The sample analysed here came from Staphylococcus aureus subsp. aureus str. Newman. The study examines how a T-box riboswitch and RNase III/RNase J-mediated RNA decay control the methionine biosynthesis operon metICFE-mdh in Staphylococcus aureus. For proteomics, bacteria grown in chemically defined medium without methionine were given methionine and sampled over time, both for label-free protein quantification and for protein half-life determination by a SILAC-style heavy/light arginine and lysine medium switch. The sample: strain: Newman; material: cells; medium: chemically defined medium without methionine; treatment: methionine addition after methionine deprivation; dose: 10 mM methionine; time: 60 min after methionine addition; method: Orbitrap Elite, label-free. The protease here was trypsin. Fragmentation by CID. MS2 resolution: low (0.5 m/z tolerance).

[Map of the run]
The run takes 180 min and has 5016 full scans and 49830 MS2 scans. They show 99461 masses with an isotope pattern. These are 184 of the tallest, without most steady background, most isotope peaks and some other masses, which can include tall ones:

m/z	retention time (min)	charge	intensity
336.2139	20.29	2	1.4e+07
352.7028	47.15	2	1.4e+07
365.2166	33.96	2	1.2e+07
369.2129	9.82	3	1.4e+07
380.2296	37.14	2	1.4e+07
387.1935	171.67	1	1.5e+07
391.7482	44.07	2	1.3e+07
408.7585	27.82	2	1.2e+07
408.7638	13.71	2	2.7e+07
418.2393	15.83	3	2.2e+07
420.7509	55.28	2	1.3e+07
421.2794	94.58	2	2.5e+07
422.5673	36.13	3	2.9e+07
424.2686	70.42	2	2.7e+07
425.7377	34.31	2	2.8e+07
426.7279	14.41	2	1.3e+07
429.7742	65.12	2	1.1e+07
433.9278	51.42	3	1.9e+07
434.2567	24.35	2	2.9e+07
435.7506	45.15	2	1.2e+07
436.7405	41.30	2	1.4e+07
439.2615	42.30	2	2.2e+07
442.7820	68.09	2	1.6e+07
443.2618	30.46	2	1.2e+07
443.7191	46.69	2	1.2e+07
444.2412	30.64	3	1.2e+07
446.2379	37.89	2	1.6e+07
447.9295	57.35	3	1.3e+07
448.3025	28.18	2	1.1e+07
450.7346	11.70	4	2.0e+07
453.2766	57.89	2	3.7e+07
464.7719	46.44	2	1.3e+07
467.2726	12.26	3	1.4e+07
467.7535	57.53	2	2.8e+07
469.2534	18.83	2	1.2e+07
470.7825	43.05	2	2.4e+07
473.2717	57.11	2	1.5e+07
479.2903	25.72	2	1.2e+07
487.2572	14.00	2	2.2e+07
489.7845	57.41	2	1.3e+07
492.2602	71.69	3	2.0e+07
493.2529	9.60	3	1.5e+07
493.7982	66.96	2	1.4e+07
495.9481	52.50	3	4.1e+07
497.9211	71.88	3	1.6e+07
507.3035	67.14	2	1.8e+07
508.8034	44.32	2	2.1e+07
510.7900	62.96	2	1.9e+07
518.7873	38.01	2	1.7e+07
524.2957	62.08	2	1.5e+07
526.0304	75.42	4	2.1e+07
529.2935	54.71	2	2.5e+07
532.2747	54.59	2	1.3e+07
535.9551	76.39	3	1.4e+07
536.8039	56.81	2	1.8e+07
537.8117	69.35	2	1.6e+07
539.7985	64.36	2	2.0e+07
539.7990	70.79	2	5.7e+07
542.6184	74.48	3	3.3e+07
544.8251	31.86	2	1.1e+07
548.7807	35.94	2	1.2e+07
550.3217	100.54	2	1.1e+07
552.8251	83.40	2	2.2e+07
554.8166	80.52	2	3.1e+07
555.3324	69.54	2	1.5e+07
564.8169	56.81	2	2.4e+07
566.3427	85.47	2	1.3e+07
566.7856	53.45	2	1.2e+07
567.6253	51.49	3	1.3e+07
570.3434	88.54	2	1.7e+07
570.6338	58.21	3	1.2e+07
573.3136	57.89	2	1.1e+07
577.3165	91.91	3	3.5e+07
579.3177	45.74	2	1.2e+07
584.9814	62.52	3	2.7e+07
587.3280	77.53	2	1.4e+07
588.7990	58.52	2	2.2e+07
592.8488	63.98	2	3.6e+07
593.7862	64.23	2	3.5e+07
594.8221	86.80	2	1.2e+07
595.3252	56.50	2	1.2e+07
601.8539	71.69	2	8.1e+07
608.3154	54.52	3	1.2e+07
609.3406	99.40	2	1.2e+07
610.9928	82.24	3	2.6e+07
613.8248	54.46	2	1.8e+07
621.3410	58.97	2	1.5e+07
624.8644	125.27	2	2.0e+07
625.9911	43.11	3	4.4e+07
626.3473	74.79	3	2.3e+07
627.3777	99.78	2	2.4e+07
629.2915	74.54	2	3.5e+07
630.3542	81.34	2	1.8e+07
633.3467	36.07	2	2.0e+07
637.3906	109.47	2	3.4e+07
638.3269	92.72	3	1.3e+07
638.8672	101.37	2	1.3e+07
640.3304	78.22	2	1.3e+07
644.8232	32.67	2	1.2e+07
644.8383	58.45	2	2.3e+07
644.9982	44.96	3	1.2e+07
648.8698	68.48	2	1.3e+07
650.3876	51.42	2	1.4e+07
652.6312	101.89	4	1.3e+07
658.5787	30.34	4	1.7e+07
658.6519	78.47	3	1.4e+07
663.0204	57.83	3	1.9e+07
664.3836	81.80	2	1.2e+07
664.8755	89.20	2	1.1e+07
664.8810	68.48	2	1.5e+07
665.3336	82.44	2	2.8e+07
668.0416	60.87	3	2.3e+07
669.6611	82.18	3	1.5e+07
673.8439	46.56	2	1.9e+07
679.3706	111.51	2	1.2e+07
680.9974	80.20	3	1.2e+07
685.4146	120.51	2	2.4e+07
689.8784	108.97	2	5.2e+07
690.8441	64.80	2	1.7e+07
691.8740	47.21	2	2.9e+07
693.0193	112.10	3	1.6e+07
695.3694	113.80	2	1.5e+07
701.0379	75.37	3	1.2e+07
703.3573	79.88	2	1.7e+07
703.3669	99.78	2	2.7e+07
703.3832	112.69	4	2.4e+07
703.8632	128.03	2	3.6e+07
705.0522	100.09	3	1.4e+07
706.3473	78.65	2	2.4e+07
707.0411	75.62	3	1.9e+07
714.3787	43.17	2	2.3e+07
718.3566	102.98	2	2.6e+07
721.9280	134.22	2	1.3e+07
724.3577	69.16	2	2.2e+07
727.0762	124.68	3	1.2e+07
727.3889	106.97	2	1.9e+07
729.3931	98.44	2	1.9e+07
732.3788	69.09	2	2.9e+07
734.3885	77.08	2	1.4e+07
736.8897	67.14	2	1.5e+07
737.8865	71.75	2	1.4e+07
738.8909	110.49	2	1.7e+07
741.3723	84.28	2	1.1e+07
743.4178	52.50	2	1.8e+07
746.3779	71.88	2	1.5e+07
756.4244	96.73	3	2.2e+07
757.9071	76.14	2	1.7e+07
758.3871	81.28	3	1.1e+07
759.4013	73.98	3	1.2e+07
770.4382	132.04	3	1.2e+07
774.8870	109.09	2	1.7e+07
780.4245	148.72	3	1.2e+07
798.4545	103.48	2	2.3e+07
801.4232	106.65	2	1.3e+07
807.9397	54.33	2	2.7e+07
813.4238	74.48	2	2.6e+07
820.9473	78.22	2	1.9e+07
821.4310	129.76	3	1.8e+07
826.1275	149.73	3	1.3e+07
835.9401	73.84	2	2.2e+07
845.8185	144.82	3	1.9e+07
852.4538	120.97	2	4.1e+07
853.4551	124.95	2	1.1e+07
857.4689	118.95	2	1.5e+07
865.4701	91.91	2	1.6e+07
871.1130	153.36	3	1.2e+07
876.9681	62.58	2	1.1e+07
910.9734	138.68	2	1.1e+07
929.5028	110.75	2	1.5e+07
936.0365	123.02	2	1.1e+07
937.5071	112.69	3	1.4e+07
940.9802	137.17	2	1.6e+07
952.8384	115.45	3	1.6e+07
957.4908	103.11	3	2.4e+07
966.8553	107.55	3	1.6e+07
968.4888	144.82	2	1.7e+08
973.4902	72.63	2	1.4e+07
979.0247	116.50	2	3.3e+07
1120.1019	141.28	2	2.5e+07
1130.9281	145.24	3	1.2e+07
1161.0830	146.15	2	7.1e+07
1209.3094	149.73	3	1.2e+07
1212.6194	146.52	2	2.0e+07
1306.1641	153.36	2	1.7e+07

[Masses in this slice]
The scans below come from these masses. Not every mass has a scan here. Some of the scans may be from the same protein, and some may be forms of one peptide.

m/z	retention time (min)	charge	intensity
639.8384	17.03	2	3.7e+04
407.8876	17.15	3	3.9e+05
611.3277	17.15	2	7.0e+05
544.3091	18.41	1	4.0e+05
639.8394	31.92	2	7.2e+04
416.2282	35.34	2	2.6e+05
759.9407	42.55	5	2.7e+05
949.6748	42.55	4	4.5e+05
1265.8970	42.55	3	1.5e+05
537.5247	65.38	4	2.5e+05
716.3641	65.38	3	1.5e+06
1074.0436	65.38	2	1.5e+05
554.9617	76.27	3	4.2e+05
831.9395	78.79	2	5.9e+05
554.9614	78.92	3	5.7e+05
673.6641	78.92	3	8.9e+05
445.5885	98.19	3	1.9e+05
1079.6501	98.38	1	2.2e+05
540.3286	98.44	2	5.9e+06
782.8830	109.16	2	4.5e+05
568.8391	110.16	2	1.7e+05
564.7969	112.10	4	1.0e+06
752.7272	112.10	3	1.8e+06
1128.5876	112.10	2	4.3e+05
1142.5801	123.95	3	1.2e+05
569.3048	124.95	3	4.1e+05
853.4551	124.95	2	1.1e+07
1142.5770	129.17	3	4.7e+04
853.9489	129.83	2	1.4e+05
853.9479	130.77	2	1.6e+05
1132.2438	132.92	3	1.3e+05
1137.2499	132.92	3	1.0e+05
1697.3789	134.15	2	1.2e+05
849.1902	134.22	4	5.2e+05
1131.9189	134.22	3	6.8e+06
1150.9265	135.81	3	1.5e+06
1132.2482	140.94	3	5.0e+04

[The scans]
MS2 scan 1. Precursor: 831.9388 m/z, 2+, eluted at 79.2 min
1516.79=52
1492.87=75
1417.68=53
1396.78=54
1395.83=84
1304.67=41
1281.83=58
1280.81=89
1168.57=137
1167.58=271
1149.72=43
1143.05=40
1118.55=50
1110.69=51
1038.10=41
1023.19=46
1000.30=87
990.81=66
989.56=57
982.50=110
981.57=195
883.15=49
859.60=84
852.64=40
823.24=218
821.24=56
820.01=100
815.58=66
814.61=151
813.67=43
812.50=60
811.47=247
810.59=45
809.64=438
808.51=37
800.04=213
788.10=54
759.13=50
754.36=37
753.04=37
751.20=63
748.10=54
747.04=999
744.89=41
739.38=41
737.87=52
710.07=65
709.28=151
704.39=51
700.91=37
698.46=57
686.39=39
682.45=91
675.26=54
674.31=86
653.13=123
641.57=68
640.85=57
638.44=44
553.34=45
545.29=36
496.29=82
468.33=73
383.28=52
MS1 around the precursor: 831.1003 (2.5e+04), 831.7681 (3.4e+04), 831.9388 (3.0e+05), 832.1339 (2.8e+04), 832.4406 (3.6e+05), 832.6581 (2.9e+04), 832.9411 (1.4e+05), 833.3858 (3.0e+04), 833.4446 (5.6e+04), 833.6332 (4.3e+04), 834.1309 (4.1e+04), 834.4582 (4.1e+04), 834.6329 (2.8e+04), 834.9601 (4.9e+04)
Shortlist: {"[Carbamidomethyl]-LPDIGEGIHEGEIVK": "90%"}
Peak identities: y(14) 2+ (747.04); y(11) (1167.58); y(7) (811.47); precursor-H2O 2+ (823.24); y(9) (981.57); y(11) isotope (1168.57); b(12) 2+ (653.13); y(9) isotope (982.50); b(6) (682.45); y(12) (1280.81); y(6) (674.31); y(13) (1395.83); b(4) (496.29); y(14) (1492.87); a(4) (468.33); y(7) isotope (812.50); y(12) isotope (1281.83); y(13) 2+ (698.46); y(12) 2+ (640.85); b(9) (989.56); y(13) isotope (1396.78); b(13) (1417.68); b(14) (1516.79); b(3) (383.28); y(10) (1110.69); b(10) (1118.55); b(5) (553.34); y(11)-H2O (1149.72); b(7) (739.38); b(12) (1304.67); b(8) (852.64); y(5) (545.29)

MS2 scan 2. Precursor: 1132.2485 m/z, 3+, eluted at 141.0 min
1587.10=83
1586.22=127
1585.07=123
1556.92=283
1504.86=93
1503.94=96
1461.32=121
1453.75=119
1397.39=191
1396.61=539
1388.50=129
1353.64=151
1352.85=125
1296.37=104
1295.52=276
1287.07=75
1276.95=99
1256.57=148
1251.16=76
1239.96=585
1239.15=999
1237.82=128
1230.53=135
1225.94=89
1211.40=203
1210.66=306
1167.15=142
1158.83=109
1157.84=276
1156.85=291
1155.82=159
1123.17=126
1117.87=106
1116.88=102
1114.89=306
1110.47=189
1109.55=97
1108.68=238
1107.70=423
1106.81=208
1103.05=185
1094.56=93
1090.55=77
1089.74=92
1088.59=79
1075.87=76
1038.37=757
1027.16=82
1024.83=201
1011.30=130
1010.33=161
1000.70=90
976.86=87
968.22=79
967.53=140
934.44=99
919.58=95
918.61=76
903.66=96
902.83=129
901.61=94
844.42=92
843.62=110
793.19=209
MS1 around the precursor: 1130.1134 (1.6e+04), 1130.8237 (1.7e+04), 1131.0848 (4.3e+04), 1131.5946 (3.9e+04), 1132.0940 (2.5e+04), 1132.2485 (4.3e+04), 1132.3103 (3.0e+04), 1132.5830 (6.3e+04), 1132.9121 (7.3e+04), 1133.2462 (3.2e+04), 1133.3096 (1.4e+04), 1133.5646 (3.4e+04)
Shortlist: {"GATC[Carbamidomethyl]TISNIGSAGGQ[Deamidated]WFTPVINHPEVAILGIGR": "40%", "GATC[Carbamidomethyl]TISNIGSAGGQWFTPVIN[Deamidated]HPEVAILGIGR": "40%", "other": "20%"}
Peak identities for the leading candidate: y(24) 2+ (1239.15); y(27) 2+ (1396.61); y(23) 2+ (1210.66); y(15) 2+ (793.19); y(20) 2+ (1103.05); y(18) 2+ (1010.33); y(22) 2+ (1167.15); y(15) isotope (1586.22); y(26) 2+ (1352.85); y(15) (1585.07); y(16) 2+ (843.62); b(22) 2+ (1117.87); b(9) (918.61)

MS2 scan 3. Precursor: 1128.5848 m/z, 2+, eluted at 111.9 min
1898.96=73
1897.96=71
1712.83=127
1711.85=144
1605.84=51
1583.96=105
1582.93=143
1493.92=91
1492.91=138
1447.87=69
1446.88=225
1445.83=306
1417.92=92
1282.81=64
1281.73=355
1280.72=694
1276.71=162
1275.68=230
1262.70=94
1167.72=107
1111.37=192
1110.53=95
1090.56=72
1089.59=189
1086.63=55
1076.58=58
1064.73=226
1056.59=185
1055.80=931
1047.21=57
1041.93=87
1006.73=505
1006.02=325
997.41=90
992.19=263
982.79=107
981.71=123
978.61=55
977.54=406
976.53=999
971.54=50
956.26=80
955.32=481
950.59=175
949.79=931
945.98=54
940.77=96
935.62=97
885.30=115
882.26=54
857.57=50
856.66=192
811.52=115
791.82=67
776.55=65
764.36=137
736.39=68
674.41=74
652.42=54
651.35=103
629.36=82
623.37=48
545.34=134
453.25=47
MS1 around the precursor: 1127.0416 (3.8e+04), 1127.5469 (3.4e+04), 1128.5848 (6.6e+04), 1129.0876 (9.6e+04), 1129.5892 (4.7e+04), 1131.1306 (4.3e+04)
Compared with scan 1, the neutral mass is about 593.29 Da heavier. Recurring here: scan 1's y(5), y(6), y(7), y(9), y(10), y(11), y(12) and y(14). Shifted by that mass: scan 1's b(3) to 976.53 (b(8) here), b(4) to 1089.59 (b(9) here), b(6) to 1275.68 (b(11) here), b(8) to 1445.83 (b(13) here), b(9) to 1582.93 (b(14) here).
Shortlist: {"AFEFRLPDIGEGIHEGEIVK": "99%"}
Peak identities: b(8) (976.53); b(17) 2+ (949.79); b(19) 2+ (1055.80); y(12) (1280.72); y(17) 2+ (955.32); b(8) isotope (977.54); y(12) isotope (1281.73); b(18) 2+ (1006.02); b(13) (1445.83); b(11) (1275.68); b(13) isotope (1446.88); b(15) 2+ (856.66); b(9) (1089.59); b(11) isotope (1276.71); b(15) (1711.85); b(14) (1582.93); y(14) (1492.91); b(6) (764.36); y(5) (545.34); b(15) isotope (1712.83); y(9) (981.71); y(7) (811.52); y(11) (1167.72); b(14) isotope (1583.96); b(5) (651.35); y(10) (1110.53); y(12)-H2O (1262.70); y(14) isotope (1493.92); y(6) (674.41); b(17) isotope (1898.96); b(9) isotope (1090.56); b(17) (1897.96); a(6) (736.39); b(5) isotope (652.42); y(17)-H2O 2+ (945.98); y(15) (1605.84); a(5) (623.37)

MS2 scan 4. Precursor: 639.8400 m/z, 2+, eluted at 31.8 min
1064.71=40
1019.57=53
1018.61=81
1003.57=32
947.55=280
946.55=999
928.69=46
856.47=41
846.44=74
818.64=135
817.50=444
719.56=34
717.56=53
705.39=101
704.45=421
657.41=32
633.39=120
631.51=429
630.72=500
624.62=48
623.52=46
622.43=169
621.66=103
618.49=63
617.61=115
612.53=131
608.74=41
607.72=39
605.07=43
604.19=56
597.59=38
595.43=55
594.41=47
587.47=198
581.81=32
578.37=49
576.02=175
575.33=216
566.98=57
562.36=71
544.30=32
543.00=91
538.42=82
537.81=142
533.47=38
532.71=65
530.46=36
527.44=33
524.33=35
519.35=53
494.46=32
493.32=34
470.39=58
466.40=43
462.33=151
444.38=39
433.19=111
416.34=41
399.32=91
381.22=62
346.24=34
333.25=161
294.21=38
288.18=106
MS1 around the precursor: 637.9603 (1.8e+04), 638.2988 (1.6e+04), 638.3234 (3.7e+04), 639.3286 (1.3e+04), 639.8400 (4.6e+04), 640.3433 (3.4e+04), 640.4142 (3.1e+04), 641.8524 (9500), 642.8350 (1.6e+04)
Shortlist: {"[Carbamidomethyl]-FKEIAAEQGTK": "85%", "other": "15%"}
Peak identities: y(9) (946.55); precursor-H2O 2+ (630.72); y(8) (817.50); y(7) (704.45); y(9) isotope (947.55); b(4) (575.33); b(2) (333.25); b(3) (462.33); y(10) 2+ (537.81); y(8) isotope (818.64); y(6) (633.39); y(4) (433.19); y(3)-NH3 (288.18); y(7) isotope (705.39); b(7) (846.44); y(5) (562.36); b(6) (717.56); y(4)-NH3 (416.34); b(3)-H2O (444.38); y(5)-H2O (544.30); a(9) (1003.57)

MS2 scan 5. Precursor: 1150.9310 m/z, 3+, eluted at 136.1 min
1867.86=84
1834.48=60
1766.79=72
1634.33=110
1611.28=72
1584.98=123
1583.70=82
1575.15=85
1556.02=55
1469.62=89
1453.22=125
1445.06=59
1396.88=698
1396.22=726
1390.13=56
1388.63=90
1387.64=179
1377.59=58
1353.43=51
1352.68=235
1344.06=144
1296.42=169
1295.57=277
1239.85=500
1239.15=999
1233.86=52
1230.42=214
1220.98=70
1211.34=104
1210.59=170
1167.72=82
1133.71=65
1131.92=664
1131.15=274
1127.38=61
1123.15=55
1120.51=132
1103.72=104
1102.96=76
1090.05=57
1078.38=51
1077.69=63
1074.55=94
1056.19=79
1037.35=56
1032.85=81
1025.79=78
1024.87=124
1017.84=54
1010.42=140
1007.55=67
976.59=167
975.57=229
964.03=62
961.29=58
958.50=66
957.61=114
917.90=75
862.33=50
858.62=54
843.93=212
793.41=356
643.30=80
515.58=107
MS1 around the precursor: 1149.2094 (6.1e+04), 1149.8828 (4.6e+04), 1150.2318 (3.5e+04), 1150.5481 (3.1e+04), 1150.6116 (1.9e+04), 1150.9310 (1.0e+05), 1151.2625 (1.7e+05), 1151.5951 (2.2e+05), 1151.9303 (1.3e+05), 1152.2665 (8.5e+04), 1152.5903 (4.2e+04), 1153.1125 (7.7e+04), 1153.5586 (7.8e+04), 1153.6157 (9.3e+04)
Shortlist: none found

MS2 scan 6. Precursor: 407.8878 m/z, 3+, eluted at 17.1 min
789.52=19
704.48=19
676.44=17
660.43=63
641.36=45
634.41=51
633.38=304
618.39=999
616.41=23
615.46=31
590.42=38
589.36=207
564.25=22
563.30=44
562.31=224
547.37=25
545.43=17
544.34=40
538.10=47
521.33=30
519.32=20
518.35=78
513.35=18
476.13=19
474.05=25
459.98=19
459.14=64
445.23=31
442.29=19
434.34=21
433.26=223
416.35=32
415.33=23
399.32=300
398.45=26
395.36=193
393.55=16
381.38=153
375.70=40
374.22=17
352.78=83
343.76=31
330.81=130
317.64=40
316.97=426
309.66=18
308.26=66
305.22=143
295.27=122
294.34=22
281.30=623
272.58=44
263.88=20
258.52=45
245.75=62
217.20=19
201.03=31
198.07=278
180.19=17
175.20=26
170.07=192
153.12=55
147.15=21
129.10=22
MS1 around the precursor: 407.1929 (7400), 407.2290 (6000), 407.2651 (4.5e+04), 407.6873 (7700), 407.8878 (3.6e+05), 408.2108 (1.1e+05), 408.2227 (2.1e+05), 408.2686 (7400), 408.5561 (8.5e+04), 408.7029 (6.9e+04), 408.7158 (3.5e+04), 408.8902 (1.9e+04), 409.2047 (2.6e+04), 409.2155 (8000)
Compared with scan 4, this peptide measures about 57.02 Da lighter. Recurring here: scan 4's y(4), y(5) and y(6). Shifted by that mass: scan 4's b(4) to 518.35, b(6) to 660.43.
Shortlist: {"FKEIAAEQGTK": "99%"}
Peak identities: y(6) 2+ (316.97); y(6) (633.38); y(5) (562.31); y(4) (433.26); b(5) (589.36); b(7) 2+ (395.36); y(3) (305.22); b(6) 2+ (330.81); b(5) 2+ (295.27); y(7) 2+ (352.78); b(4) (518.35); b(6) (660.43); y(3) 2+ (153.12); y(6) isotope (634.41); y(5) isotope (563.30); y(5)-H2O (544.34); b(5) isotope (590.42); y(4)-H2O (415.33); y(1)-H2O (129.10); y(1) (147.15); y(4) isotope (434.34); b(4) isotope (519.32); y(5)-H2O isotope (545.43)

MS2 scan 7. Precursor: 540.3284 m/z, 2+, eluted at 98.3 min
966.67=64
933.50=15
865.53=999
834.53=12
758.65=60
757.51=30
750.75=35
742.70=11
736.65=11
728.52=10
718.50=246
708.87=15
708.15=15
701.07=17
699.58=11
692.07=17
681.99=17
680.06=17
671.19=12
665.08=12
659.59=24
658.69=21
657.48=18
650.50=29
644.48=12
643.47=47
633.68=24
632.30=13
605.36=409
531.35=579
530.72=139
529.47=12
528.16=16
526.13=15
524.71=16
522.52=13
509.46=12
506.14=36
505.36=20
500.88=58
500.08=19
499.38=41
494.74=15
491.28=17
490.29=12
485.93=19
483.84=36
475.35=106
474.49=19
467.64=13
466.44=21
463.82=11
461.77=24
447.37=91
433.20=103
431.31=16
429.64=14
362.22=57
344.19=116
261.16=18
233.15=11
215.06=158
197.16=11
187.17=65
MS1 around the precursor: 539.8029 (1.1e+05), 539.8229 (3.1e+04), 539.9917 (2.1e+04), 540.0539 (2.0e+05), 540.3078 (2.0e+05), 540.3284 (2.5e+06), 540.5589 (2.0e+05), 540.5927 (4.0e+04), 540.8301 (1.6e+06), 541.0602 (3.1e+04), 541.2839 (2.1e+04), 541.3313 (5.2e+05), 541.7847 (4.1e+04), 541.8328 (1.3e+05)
Shortlist: {"LTFLPYVVK": "99%"}
Peak identities: y(7) (865.53); precursor-H2O 2+ (531.35); y(5) (605.36); y(6) (718.50); b(2) (215.06); b(3)-H2O (344.19); b(4) (475.35); y(7) 2+ (433.20); a(4) (447.37); a(2) (187.17); y(8) (966.67); b(3) (362.22); y(8) 2+ (483.84)

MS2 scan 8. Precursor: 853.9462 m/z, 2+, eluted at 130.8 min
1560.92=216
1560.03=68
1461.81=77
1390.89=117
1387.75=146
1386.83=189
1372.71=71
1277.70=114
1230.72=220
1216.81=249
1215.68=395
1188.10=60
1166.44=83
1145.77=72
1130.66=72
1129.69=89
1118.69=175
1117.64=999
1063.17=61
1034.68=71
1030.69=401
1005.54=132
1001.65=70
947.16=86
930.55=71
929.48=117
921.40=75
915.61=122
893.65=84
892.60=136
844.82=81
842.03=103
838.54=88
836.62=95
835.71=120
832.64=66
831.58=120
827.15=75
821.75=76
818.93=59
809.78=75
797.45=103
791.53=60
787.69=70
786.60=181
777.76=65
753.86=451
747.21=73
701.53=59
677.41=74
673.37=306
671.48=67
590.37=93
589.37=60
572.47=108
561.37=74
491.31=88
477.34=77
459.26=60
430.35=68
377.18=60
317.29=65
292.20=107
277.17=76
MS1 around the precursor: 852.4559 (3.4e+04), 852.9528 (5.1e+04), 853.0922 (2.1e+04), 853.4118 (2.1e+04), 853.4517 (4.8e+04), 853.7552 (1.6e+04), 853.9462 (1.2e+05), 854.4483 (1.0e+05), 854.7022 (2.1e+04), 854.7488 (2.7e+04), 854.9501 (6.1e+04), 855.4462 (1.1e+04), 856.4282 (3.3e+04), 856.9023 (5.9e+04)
Shortlist: {"SIFQ[Deamidated]ISDEINELAVK": "95%"}
Peak identities: y(10) (1117.64); y(13) 2+ (753.86); y(9) (1030.69); y(6) (673.37); y(11) (1230.72); b(14) (1560.92); y(7) (786.60); y(10) isotope (1118.69); y(8) (915.61); b(12) (1390.89); b(11) (1277.70); b(5)-H2O (572.47); b(5) (590.37); precursor-H2O 2+ (844.82); b(13) (1461.81); b(4) (477.34); b(8) (921.40); b(6) (677.41); b(12)-H2O (1372.71); b(9) (1034.68); y(7) isotope (787.69); y(4) (430.35); y(12)-H2O 2+ (671.48); y(3) (317.29); b(4)-H2O (459.26)

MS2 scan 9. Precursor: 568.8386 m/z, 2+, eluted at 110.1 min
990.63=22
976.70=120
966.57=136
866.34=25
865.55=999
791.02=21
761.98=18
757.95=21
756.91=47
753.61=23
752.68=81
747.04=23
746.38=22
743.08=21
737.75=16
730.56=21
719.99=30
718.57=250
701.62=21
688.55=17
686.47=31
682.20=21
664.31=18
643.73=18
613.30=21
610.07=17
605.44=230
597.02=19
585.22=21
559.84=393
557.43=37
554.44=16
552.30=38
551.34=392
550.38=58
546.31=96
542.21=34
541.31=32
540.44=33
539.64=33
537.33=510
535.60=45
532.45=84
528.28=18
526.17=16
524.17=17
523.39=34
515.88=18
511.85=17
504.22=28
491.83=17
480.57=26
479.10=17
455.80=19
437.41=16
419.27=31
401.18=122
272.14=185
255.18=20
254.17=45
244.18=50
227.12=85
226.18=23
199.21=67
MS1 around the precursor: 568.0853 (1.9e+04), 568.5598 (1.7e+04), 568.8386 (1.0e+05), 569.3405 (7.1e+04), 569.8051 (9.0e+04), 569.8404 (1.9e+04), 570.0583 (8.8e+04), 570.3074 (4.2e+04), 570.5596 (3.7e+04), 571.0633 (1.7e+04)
Against scan 7, the neutral mass is about 57.02 Da heavier. Shared peaks include scan 7's y(5), y(6), y(7) and y(8). Shifted by that mass: scan 7's b(2) to 272.14, b(3) to 419.27, b(4) to 532.45.
Shortlist: {"[Carbamidomethyl]-LTFLPYVVK": "65%", "other": "35%"}
Peak identities: y(7) (865.55); precursor-H2O 2+ (559.84); y(6) (718.57); y(5) (605.44); b(2) (272.14); y(8) (966.57); b(3)-H2O (401.18); b(4) (532.45); a(2) (244.18); b(2)-H2O (254.17); b(3) (419.27); b(8) (990.63); y(6)-NH3 (701.62)

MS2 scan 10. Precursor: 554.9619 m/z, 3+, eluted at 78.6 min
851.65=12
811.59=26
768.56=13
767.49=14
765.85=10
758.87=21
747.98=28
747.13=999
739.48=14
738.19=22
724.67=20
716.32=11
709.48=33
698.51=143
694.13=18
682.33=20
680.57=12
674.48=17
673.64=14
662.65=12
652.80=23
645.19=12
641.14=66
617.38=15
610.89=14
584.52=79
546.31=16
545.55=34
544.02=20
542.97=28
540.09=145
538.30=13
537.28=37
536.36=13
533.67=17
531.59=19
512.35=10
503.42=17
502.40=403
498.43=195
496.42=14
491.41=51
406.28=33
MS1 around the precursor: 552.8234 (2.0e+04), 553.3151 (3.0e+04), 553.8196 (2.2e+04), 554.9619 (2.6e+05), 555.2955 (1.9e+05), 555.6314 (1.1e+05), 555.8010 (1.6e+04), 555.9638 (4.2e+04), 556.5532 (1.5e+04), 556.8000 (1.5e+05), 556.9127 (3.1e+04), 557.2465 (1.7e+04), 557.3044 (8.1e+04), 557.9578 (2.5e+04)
Same neutral mass as scan 1, at another charge. Shared peaks include that scan's y(5), y(7), y(12) 2+, y(13) 2+ and y(14) 2+.
Shortlist: {"[Carbamidomethyl]-LPDIGEGIHEGEIVK": "85%", "other": "15%"}
Peak identities: y(14) 2+ (747.13); y(14) 3+ (498.43); y(13) 2+ (698.51); y(11) 2+ (584.52); y(12) 2+ (641.14); y(9) 2+ (491.41); y(5) (545.55); y(7) 2+ (406.28); b(13) 2+ (709.48); y(7) (811.59)

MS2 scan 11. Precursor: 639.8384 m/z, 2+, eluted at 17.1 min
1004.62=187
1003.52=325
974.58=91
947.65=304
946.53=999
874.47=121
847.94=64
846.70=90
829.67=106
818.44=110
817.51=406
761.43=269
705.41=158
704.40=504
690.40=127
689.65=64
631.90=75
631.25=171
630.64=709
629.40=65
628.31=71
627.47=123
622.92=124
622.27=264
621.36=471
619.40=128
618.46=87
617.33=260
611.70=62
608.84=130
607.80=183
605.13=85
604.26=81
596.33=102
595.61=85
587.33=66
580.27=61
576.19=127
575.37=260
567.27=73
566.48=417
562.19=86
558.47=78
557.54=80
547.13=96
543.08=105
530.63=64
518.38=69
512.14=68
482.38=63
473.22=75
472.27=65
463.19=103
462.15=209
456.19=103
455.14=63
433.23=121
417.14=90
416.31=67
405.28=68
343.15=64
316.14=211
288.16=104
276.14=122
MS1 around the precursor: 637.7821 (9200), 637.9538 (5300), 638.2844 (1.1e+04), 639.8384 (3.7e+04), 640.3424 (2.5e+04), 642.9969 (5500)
Shortlist: no confident match

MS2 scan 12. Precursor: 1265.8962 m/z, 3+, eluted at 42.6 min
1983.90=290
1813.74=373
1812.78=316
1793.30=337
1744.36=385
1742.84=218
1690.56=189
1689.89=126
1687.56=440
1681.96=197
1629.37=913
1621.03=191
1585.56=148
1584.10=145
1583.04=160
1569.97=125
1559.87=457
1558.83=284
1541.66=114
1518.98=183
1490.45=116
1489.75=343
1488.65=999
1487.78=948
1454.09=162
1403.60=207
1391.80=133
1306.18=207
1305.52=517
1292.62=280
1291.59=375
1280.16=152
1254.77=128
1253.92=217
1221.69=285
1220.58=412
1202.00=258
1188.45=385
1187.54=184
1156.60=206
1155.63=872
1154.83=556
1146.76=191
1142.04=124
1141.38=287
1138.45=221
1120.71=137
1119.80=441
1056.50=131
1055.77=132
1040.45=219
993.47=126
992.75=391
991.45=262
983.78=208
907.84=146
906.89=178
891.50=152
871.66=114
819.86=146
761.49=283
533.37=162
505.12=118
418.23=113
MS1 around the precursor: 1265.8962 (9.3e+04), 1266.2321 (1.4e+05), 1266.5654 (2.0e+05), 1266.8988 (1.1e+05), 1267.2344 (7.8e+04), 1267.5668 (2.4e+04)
Shortlist: {"GHDDDSSSKEEPAKEEAPAEQAPVATQTEEVDENR": "99%"}
Peak identities: y(13) isotope (1488.65); y(13) (1487.78); b(22) 2+ (1154.83); y(24) 2+ (1305.52); b(21) 2+ (1119.80); y(10) (1220.58); y(18) 2+ (992.75); y(11) (1291.59); b(17) isotope (1813.74); b(17) (1812.78); y(18) (1983.90); y(10) isotope (1221.69); y(14) (1558.83); y(6) (761.49); y(11) isotope (1292.62); y(8) (991.45); b(10)-H2O (1040.45); b(27) 2+ (1403.60); b(11) (1187.54); b(17) 2+ (906.89); y(4) (533.37); b(28) 2+ (1454.09); b(30) 2+ (1583.04); y(29) 2+ (1585.56); b(20) 2+ or b(30) 3+ (1055.77); b(32) 2+ (1689.89); y(28) 2+ or y(14)-NH3 (1541.66); b(16) 2+ (871.66); y(3) (418.23)

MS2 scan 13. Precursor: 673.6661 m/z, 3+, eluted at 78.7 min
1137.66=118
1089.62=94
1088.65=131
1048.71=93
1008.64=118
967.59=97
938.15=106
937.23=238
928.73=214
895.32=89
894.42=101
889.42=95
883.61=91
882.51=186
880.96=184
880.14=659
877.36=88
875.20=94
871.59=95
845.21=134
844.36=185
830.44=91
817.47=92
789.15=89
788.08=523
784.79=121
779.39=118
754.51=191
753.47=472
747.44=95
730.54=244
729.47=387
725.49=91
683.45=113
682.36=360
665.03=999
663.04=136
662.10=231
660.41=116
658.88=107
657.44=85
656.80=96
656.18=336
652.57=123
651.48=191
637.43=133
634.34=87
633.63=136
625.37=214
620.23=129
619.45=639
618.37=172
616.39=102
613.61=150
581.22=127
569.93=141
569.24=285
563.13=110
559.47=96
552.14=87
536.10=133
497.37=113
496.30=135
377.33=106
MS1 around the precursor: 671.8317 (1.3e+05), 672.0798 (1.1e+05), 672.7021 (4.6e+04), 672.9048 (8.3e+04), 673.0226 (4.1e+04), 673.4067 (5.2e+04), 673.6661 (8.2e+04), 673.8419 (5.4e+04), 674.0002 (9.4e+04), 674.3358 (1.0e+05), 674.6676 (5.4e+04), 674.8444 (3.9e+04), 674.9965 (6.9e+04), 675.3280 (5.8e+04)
Shortlist: {"YPALNTSFNEEAGEIVHK": "99%"}
Peak identities: y(16) 2+ (880.14); y(17) 3+ (619.45); y(14) 2+ (788.08); y(7) (753.47); y(6) (682.36); b(10) 2+ (569.24); b(17) 2+ (937.23); y(5) (625.37); y(7) isotope (754.51); y(8) (882.51); y(15) 2+ (844.36); y(4) (496.30); b(6) or b(12)-H2O 2+ (660.41); y(6) isotope (683.45); y(7) 2+ (377.33); b(8) (894.42); b(7) (747.44); y(8) isotope (883.61); b(8)-NH3 (877.36)

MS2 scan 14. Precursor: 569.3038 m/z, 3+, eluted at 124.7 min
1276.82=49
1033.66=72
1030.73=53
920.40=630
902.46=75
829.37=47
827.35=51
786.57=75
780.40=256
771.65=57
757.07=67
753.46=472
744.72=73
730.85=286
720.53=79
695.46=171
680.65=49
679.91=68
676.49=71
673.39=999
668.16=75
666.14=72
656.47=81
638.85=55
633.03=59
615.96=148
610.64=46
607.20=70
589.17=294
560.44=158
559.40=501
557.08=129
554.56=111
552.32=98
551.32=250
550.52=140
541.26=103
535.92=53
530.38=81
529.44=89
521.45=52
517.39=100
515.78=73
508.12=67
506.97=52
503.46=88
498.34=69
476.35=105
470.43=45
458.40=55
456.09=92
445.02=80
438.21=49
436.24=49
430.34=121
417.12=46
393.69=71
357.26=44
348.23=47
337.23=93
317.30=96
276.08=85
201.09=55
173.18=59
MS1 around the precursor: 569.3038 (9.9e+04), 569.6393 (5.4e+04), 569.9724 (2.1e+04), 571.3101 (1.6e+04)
Relative to scan 8, this peptide measures about 0.99 Da lighter. The peaks in common include that scan's y(3), y(4), y(6), y(7), y(9) and y(13) 2+.
Shortlist: {"SIFQISDEINELAVK": "99%"}
Peak identities: y(6) (673.39); b(8) (920.40); y(5) (559.40); y(13) 2+ (753.46); b(5) (589.17); b(13) 2+ (730.85); b(14) 2+ (780.40); b(12) 2+ (695.46); y(5) isotope (560.44); y(11) 2+ (615.96); y(10)-H2O 2+ (550.52); y(4) (430.34); b(4) (476.35); y(5)-H2O (541.26); b(9) 2+ (517.39); y(3) (317.30); y(6) 2+ (337.23); y(6)-NH3 (656.47); y(7) (786.57); b(8)-H2O (902.46); y(9) 2+ (515.78); b(9) (1033.66); y(7) 2+ (393.69); b(6) (676.49); y(12) 2+ (679.91); a(2) (173.18); b(2) (201.09); b(11) 2+ (638.85); y(9) (1030.73); b(11) (1276.82); b(3) (348.23)

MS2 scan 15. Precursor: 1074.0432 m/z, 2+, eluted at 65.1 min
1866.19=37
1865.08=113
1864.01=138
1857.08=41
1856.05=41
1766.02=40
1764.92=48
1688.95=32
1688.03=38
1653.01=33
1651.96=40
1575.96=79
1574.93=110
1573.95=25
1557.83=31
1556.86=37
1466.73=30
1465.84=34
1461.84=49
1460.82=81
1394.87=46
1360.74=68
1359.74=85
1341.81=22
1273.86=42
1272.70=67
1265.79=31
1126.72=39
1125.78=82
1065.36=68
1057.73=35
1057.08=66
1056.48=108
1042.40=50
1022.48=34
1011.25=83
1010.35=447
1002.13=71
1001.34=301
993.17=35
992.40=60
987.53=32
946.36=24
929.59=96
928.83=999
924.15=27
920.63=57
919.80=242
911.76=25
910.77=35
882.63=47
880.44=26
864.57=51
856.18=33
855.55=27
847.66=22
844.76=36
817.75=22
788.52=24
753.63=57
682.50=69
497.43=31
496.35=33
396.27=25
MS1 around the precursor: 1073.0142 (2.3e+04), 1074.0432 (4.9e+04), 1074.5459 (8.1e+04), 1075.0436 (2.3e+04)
Relative to scan 13, this peptide measures about 128.10 Da heavier. The peaks in common include that scan's y(4), y(6), y(7), y(8) and y(15) 2+.
Shortlist: {"KYPALNTSFNEEAGEIVHK": "99%"}
Peak identities: y(17) 2+ (928.83); y(18) 2+ (1010.35); b(18) 2+ or y(18)-H2O 2+ (1001.34); y(17)-H2O 2+ (919.80); b(17) (1864.01); b(17) isotope (1865.08); y(14) (1574.93); y(12) (1359.74); y(10) (1125.78); y(13) (1460.82); y(14) isotope (1575.96); y(6) (682.50); y(12) isotope (1360.74); y(11) (1272.70); y(7) (753.63); y(8)-H2O (864.57); y(13) isotope (1461.84); b(16) (1764.92); y(8) (882.63); b(12) (1394.87); y(11) isotope (1273.86); y(17) isotope (1857.08); y(17) (1856.05); b(15) (1651.96); b(16) isotope (1766.02); y(10) isotope (1126.72); y(15) (1688.03); y(14)-H2O (1556.86); y(15) 2+ (844.76); b(13) (1465.84); y(4) (496.35); b(15) isotope (1653.01); y(15) isotope (1688.95); b(11) (1265.79); b(13) isotope (1466.73); b(7) (788.52); a(8) (847.66); y(12)-H2O (1341.81)

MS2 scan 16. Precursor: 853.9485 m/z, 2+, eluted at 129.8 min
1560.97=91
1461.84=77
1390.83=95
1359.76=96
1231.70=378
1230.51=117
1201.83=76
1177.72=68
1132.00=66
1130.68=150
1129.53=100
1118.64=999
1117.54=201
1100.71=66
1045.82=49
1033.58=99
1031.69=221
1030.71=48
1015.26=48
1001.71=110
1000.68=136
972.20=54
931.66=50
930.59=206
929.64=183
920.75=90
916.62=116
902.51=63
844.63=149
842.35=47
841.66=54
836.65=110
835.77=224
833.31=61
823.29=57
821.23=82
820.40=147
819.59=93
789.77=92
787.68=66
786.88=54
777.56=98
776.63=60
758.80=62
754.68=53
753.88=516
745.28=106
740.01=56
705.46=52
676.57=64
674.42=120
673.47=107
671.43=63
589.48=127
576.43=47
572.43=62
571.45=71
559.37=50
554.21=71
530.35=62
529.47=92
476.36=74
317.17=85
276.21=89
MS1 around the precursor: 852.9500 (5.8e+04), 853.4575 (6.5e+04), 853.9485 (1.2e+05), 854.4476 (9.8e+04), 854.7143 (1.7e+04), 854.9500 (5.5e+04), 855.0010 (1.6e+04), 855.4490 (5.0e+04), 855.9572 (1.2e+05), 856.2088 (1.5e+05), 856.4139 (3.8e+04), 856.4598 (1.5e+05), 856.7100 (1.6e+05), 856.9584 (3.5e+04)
Same precursor as scan 8. A modification may sit on another residue here, which would move the fragments between the two sites. Recurring here: that scan's b(12), b(13), b(14), y(3) and y(13) 2+.
Shortlist: {"SIFQISDEIN[Deamidated]ELAVK": "98%"}
Peak identities: y(10) (1118.64); y(13) 2+ (753.88); y(11) (1231.70); y(9) (1031.69); b(10)-H2O (1130.68); b(5) (589.48); y(6) (674.42); y(8) (916.62); b(9) (1033.58); y(12) (1359.76); b(12) (1390.83); b(14) (1560.97); y(3) (317.17); b(13) (1461.84); b(4) (476.36); b(5)-H2O (571.45); y(7) (787.68); y(10)-H2O (1100.71); b(6) (676.57); b(8)-H2O (902.51); y(12)-H2O 2+ (671.43); y(5) (559.37)

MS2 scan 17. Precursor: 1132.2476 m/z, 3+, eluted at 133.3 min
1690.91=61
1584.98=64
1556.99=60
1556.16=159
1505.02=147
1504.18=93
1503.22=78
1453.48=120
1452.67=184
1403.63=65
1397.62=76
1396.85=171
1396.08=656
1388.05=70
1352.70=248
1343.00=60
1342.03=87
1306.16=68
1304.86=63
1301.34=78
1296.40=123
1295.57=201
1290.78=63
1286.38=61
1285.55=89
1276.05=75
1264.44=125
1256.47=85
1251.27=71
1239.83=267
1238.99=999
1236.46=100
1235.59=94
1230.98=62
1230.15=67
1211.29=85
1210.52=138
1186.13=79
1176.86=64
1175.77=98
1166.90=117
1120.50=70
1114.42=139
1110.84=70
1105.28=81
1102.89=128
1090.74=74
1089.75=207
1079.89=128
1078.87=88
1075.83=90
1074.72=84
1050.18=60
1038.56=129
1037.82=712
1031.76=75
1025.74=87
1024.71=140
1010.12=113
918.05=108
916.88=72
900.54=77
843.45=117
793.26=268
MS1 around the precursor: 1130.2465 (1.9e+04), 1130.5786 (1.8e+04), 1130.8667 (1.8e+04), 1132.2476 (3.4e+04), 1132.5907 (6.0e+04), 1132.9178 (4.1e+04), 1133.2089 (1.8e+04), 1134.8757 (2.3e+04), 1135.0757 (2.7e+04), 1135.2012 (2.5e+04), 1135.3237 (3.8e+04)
Shortlist: {"GATC[Carbamidomethyl]TISNIGSAGGQ[Deamidated]WFTPVINHPEVAILGIGR": "90%"}
Peak identities: y(24) 2+ (1238.99); y(27) 2+ (1396.08); y(15) 2+ (793.26); y(26) 2+ (1352.70); y(31) 3+ (1089.75); y(25) 2+ (1295.57); y(28) 2+ (1452.67); y(10) (1024.71); y(23) 2+ (1210.52); y(16) 2+ (843.45); y(18) 2+ (1010.12); y(10) isotope (1025.74); y(19) 2+ (1074.72); b(23) 2+ (1186.13); y(29) 2+ (1503.22); b(9)-H2O (900.54); y(17) 2+ (916.88); y(24)-H2O 2+ (1230.15); y(15) (1584.98)

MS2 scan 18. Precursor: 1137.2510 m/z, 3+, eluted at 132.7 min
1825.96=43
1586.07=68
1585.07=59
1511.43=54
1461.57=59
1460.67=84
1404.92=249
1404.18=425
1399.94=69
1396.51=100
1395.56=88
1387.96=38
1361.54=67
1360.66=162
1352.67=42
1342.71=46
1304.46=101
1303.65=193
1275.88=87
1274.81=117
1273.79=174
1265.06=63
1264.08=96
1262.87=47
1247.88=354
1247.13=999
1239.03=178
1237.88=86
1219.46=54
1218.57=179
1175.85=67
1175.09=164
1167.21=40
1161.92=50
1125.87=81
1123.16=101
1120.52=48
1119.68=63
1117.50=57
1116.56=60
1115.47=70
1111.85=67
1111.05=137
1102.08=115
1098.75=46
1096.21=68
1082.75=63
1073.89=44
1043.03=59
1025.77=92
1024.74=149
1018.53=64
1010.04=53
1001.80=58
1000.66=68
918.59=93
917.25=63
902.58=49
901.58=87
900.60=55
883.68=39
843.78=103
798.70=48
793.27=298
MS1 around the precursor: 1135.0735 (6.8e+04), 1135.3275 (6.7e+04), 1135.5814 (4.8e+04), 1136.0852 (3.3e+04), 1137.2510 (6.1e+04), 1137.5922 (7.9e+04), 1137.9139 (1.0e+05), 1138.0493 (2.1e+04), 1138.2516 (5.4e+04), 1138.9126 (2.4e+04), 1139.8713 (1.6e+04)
Compared with scan 17, this peptide measures about 15.01 Da heavier. The peaks in common include scan 17's y(10), y(15), y(15) 2+, y(16) 2+ and y(17) 2+. Moved by the same mass, divided by the ion's charge: that scan's y(26) 2+ to 1360.66, y(28) 2+ to 1460.67.
Shortlist: {"GATC[Carbamidomethyl]TISNIGSAGGQW[Oxidation]FTPVINHPEVAILGIGR": "70%", "other": "30%"}
Peak identities: y(24) 2+ (1247.13); y(27) 2+ (1404.18); y(15) 2+ (793.27); y(25) 2+ (1303.65); y(23) 2+ (1218.57); y(22) 2+ (1175.09); y(26) 2+ (1360.66); y(10) (1024.74); y(20) 2+ (1111.05); y(16) 2+ (843.78); b(9) (918.59); y(10) isotope (1025.77); b(9)-NH3 (901.58); y(12) (1275.88); y(24)-H2O 2+ (1237.88); y(28) 2+ (1460.67); y(15) isotope (1586.07); y(17) 2+ (917.25); y(15) (1585.07); b(9)-H2O (900.60); y(11) (1161.92); b(9)-NH3 isotope (902.58); y(8) (798.70); b(18) (1825.96)

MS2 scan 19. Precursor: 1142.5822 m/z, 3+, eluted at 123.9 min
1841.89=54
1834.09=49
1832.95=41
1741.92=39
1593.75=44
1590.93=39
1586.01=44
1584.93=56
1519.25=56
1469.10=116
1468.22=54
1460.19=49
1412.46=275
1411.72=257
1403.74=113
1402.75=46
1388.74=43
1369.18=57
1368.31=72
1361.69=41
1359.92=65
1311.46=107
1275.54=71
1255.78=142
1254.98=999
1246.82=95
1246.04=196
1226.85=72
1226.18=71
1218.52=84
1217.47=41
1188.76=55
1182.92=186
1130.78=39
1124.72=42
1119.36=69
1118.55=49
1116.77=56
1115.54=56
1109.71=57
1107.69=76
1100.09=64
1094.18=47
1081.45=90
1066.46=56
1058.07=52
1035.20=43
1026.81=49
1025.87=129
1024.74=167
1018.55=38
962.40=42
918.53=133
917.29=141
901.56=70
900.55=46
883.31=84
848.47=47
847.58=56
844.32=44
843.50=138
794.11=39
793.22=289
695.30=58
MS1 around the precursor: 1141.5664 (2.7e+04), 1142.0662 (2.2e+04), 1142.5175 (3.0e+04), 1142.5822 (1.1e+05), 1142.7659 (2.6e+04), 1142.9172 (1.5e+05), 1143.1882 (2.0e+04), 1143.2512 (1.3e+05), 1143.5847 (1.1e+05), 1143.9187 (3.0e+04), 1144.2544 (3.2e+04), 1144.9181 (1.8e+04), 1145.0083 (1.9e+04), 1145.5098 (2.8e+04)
Relative to scan 17, this peptide measures about 31.00 Da heavier. The peaks in common include scan 17's y(10), y(15), y(15) 2+, y(16) 2+ and y(17) 2+. Moved by the same mass, divided by the ion's charge: that scan's y(23) 2+ to 1226.18, y(24) 2+ to 1254.98, y(25) 2+ to 1311.46, y(26) 2+ to 1368.31, y(27) 2+ to 1411.72.
Shortlist: {"GATC[Carbamidomethyl]TISNIGSAGGQW[Dioxidation]FTPVINHPEVAILGIGR": "90%"}
Peak identities: y(24) 2+ (1254.98); y(15) 2+ (793.22); y(27) 2+ (1411.72); y(24)-H2O 2+ or y(24)-NH3 2+ (1246.04); y(22) 2+ (1182.92); y(10) (1024.74); y(17) 2+ (917.29); y(16) 2+ (843.50); y(10) isotope (1025.87); y(25) 2+ (1311.46); y(19)-H2O 2+ (1081.45); y(26) 2+ (1368.31); y(23) 2+ (1226.18); b(9)-NH3 (901.56); y(15) (1584.93); b(12)-H2O (1115.54); b(18) (1841.89); b(9)-H2O (900.55); b(16) (1593.75); y(15) isotope (1586.01); y(13) (1388.74)

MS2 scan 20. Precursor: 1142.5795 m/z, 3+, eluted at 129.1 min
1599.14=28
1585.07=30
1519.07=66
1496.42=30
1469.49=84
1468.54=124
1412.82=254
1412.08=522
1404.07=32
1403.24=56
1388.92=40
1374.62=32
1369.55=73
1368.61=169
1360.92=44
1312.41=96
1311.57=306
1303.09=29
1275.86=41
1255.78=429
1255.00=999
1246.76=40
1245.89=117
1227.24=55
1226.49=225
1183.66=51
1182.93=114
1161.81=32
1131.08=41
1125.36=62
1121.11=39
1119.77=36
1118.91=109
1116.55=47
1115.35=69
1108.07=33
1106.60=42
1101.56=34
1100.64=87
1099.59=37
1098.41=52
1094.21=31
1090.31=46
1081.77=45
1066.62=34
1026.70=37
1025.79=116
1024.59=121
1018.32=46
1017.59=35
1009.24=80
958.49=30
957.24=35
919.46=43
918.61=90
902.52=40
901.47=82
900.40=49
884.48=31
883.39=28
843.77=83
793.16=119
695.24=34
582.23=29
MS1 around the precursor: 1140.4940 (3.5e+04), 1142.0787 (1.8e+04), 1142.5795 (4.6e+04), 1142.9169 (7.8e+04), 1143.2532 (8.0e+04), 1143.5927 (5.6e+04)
Same precursor as scan 19, but 5 min later. Shared peaks include scan 19's y(15) 2+, y(16) 2+, y(22) 2+, y(23) 2+, y(24) 2+, y(25) 2+, y(26) 2+ and y(27) 2+.
Shortlist: {"GATC[Carbamidomethyl]TISNIGSAGGQW[Dioxidation]FTPVINHPEVAILGIGR": "85%", "other": "15%"}
Peak identities: y(24) 2+ (1255.00); y(27) 2+ (1412.08); y(25) 2+ (1311.57); y(23) 2+ (1226.49); y(26) 2+ (1368.61); y(28) 2+ (1468.54); y(10) (1024.59); y(15) 2+ (793.16); y(24)-H2O 2+ (1245.89); y(22) 2+ (1182.93); y(20) 2+ (1118.91); b(9) (918.61); y(16) 2+ (843.77); b(9)-NH3 (901.47); y(29) 2+ (1519.07); b(9)-H2O (900.40); y(19) 2+ (1090.31); b(9) isotope (919.46); y(12) (1275.86); b(9)-NH3 isotope (902.52); y(13) (1388.92); y(11) (1161.81); y(15) (1585.07)

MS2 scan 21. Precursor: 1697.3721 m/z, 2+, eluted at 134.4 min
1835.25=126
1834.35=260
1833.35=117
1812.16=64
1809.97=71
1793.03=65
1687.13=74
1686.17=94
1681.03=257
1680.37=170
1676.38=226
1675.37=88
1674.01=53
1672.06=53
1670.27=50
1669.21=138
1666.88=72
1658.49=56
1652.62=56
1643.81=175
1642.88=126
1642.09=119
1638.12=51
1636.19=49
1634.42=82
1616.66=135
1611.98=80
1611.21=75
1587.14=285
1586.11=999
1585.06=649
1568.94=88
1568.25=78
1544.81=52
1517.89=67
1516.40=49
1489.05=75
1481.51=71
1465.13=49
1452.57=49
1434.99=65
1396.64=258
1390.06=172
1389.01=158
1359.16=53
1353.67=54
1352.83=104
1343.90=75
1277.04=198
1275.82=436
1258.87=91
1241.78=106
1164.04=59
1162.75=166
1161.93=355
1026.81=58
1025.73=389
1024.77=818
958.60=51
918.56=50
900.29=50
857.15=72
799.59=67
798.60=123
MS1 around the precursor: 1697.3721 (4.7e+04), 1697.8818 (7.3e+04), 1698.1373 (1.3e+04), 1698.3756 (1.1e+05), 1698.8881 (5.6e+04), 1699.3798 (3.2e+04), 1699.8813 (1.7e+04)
Compared with scan 17, the neutral mass is about 0.99 Da lighter. Recurring here: scan 17's y(10), y(15) and y(28) 2+.
Shortlist: {"GATC[Carbamidomethyl]TISNIGSAGGQWFTPVINHPEVAILGIGR": "90%"}
Peak identities: y(10) (1024.77); y(15) (1585.06); y(12) (1275.82); y(10) isotope (1025.73); y(11) (1161.93); y(13) isotope (1390.06); y(13) (1389.01); y(32) 2+ or y(16)-NH3 (1669.21); y(8) (798.60); y(17) (1833.35); y(16) (1686.17); y(12)-NH3 (1258.87); y(16) isotope (1687.13); b(18) (1809.97); y(8) isotope (799.59); b(18)-NH3 (1793.03); b(16)-NH3 (1544.81); b(10)-NH3 (958.60); b(9) (918.56); y(28) 2+ (1452.57)

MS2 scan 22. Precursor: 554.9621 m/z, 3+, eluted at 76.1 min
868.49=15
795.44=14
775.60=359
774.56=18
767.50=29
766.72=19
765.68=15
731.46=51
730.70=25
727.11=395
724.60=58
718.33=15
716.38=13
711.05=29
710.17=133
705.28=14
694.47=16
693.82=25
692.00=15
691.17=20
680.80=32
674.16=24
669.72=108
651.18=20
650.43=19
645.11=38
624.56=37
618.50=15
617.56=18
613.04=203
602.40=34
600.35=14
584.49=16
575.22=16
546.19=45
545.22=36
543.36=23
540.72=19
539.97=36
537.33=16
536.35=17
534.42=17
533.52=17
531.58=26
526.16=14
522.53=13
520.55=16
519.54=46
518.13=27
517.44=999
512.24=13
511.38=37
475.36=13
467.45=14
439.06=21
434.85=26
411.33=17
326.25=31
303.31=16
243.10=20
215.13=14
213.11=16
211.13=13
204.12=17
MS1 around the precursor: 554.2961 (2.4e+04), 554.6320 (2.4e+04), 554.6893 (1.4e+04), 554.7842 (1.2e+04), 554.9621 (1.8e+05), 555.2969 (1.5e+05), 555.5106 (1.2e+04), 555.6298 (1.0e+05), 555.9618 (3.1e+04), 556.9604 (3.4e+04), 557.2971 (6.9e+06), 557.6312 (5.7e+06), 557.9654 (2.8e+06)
Shortlist: no reliable match

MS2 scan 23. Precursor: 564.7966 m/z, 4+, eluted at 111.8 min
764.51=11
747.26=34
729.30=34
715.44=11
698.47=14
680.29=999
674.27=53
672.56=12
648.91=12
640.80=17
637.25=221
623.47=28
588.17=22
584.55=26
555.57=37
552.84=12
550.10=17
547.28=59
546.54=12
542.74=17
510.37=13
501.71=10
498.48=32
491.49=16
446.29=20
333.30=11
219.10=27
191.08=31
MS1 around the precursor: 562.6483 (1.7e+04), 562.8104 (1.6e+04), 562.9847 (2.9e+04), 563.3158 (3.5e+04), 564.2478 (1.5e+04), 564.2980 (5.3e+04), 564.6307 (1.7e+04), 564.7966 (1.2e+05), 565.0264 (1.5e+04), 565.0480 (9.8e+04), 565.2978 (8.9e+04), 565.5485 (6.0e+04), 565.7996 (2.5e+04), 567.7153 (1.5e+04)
Shortlist: {"AFEFRLPDIGEGIHEGEIVK": "99%"}
Peak identities: y(18) 3+ (680.29); y(17) 3+ (637.25); y(6) (674.27); y(19) 3+ (729.30); y(14) 3+ (498.48); a(2) (191.08); b(2) (219.10); y(16) 3+ (588.17)

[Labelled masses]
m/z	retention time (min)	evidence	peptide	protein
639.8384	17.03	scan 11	unassigned	-
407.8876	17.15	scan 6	FKEIAAEQGTK	pdhC
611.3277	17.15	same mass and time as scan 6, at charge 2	FKEIAAEQGTK	pdhC
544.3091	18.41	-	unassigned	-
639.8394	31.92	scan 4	[Carbamidomethyl]-FKEIAAEQGTK	pdhC
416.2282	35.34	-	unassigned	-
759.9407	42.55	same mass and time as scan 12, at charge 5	GHDDDSSSKEEPAKEEAPAEQAPVATQTEEVDENR	pdhC
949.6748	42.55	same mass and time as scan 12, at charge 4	GHDDDSSSKEEPAKEEAPAEQAPVATQTEEVDENR	pdhC
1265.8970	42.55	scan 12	GHDDDSSSKEEPAKEEAPAEQAPVATQTEEVDENR	pdhC
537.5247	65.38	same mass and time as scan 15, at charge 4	KYPALNTSFNEEAGEIVHK	pdhC
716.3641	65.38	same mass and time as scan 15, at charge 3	KYPALNTSFNEEAGEIVHK	pdhC
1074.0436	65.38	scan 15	KYPALNTSFNEEAGEIVHK	pdhC
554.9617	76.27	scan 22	unassigned	-
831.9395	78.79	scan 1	[Carbamidomethyl]-LPDIGEGIHEGEIVK	pdhC
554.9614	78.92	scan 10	[Carbamidomethyl]-LPDIGEGIHEGEIVK	pdhC
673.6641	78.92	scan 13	YPALNTSFNEEAGEIVHK	pdhC
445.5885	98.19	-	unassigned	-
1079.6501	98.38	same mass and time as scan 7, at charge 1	LTFLPYVVK	pdhC
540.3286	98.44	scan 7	LTFLPYVVK	pdhC
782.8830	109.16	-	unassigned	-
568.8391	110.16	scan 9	[Carbamidomethyl]-LTFLPYVVK (uncertain)	pdhC, if the peptide is right
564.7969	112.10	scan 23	AFEFRLPDIGEGIHEGEIVK	pdhC
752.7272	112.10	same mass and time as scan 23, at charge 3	AFEFRLPDIGEGIHEGEIVK	pdhC
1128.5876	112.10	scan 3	AFEFRLPDIGEGIHEGEIVK	pdhC
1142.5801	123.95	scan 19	GATC[Carbamidomethyl]TISNIGSAGGQW[Dioxidation]FTPVINHPEVAILGIGR	pdhC
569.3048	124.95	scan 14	SIFQISDEINELAVK	pdhC
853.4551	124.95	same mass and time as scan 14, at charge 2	SIFQISDEINELAVK	pdhC
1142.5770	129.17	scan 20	GATC[Carbamidomethyl]TISNIGSAGGQW[Dioxidation]FTPVINHPEVAILGIGR	pdhC
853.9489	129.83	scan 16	SIFQISDEIN[Deamidated]ELAVK	pdhC
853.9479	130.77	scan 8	SIFQ[Deamidated]ISDEINELAVK	pdhC
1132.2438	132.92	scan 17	GATC[Carbamidomethyl]TISNIGSAGGQ[Deamidated]WFTPVINHPEVAILGIGR	pdhC
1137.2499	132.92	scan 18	GATC[Carbamidomethyl]TISNIGSAGGQW[Oxidation]FTPVINHPEVAILGIGR (uncertain)	pdhC, if the peptide is right
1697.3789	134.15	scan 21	GATC[Carbamidomethyl]TISNIGSAGGQWFTPVINHPEVAILGIGR	pdhC
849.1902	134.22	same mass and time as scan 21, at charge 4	GATC[Carbamidomethyl]TISNIGSAGGQWFTPVINHPEVAILGIGR	pdhC
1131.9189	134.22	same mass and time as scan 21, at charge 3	GATC[Carbamidomethyl]TISNIGSAGGQWFTPVINHPEVAILGIGR	pdhC
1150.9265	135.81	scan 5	unassigned	-
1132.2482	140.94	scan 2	GATC[Carbamidomethyl]TISNIGSAGGQ[Deamidated]WFTPVINHPEVAILGIGR (only a guess)	pdhC, if the peptide is right

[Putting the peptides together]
- Scans 1, 3, 4, 6, 7, 8, 10, 12, 13, 14, 15, 16, 17, 19, 20, 21 and 23: 9 peptides of Dihydrolipoyllysine-residue acetyltransferase component of pyruvate dehydrogenase complex (pdhC, Q59821). These scans cover residues 2-21, 88-122, 244-263, 271-289, 316-330 and 343-375 of its 430 residues. Scans 2, 9 and 18 may belong here too.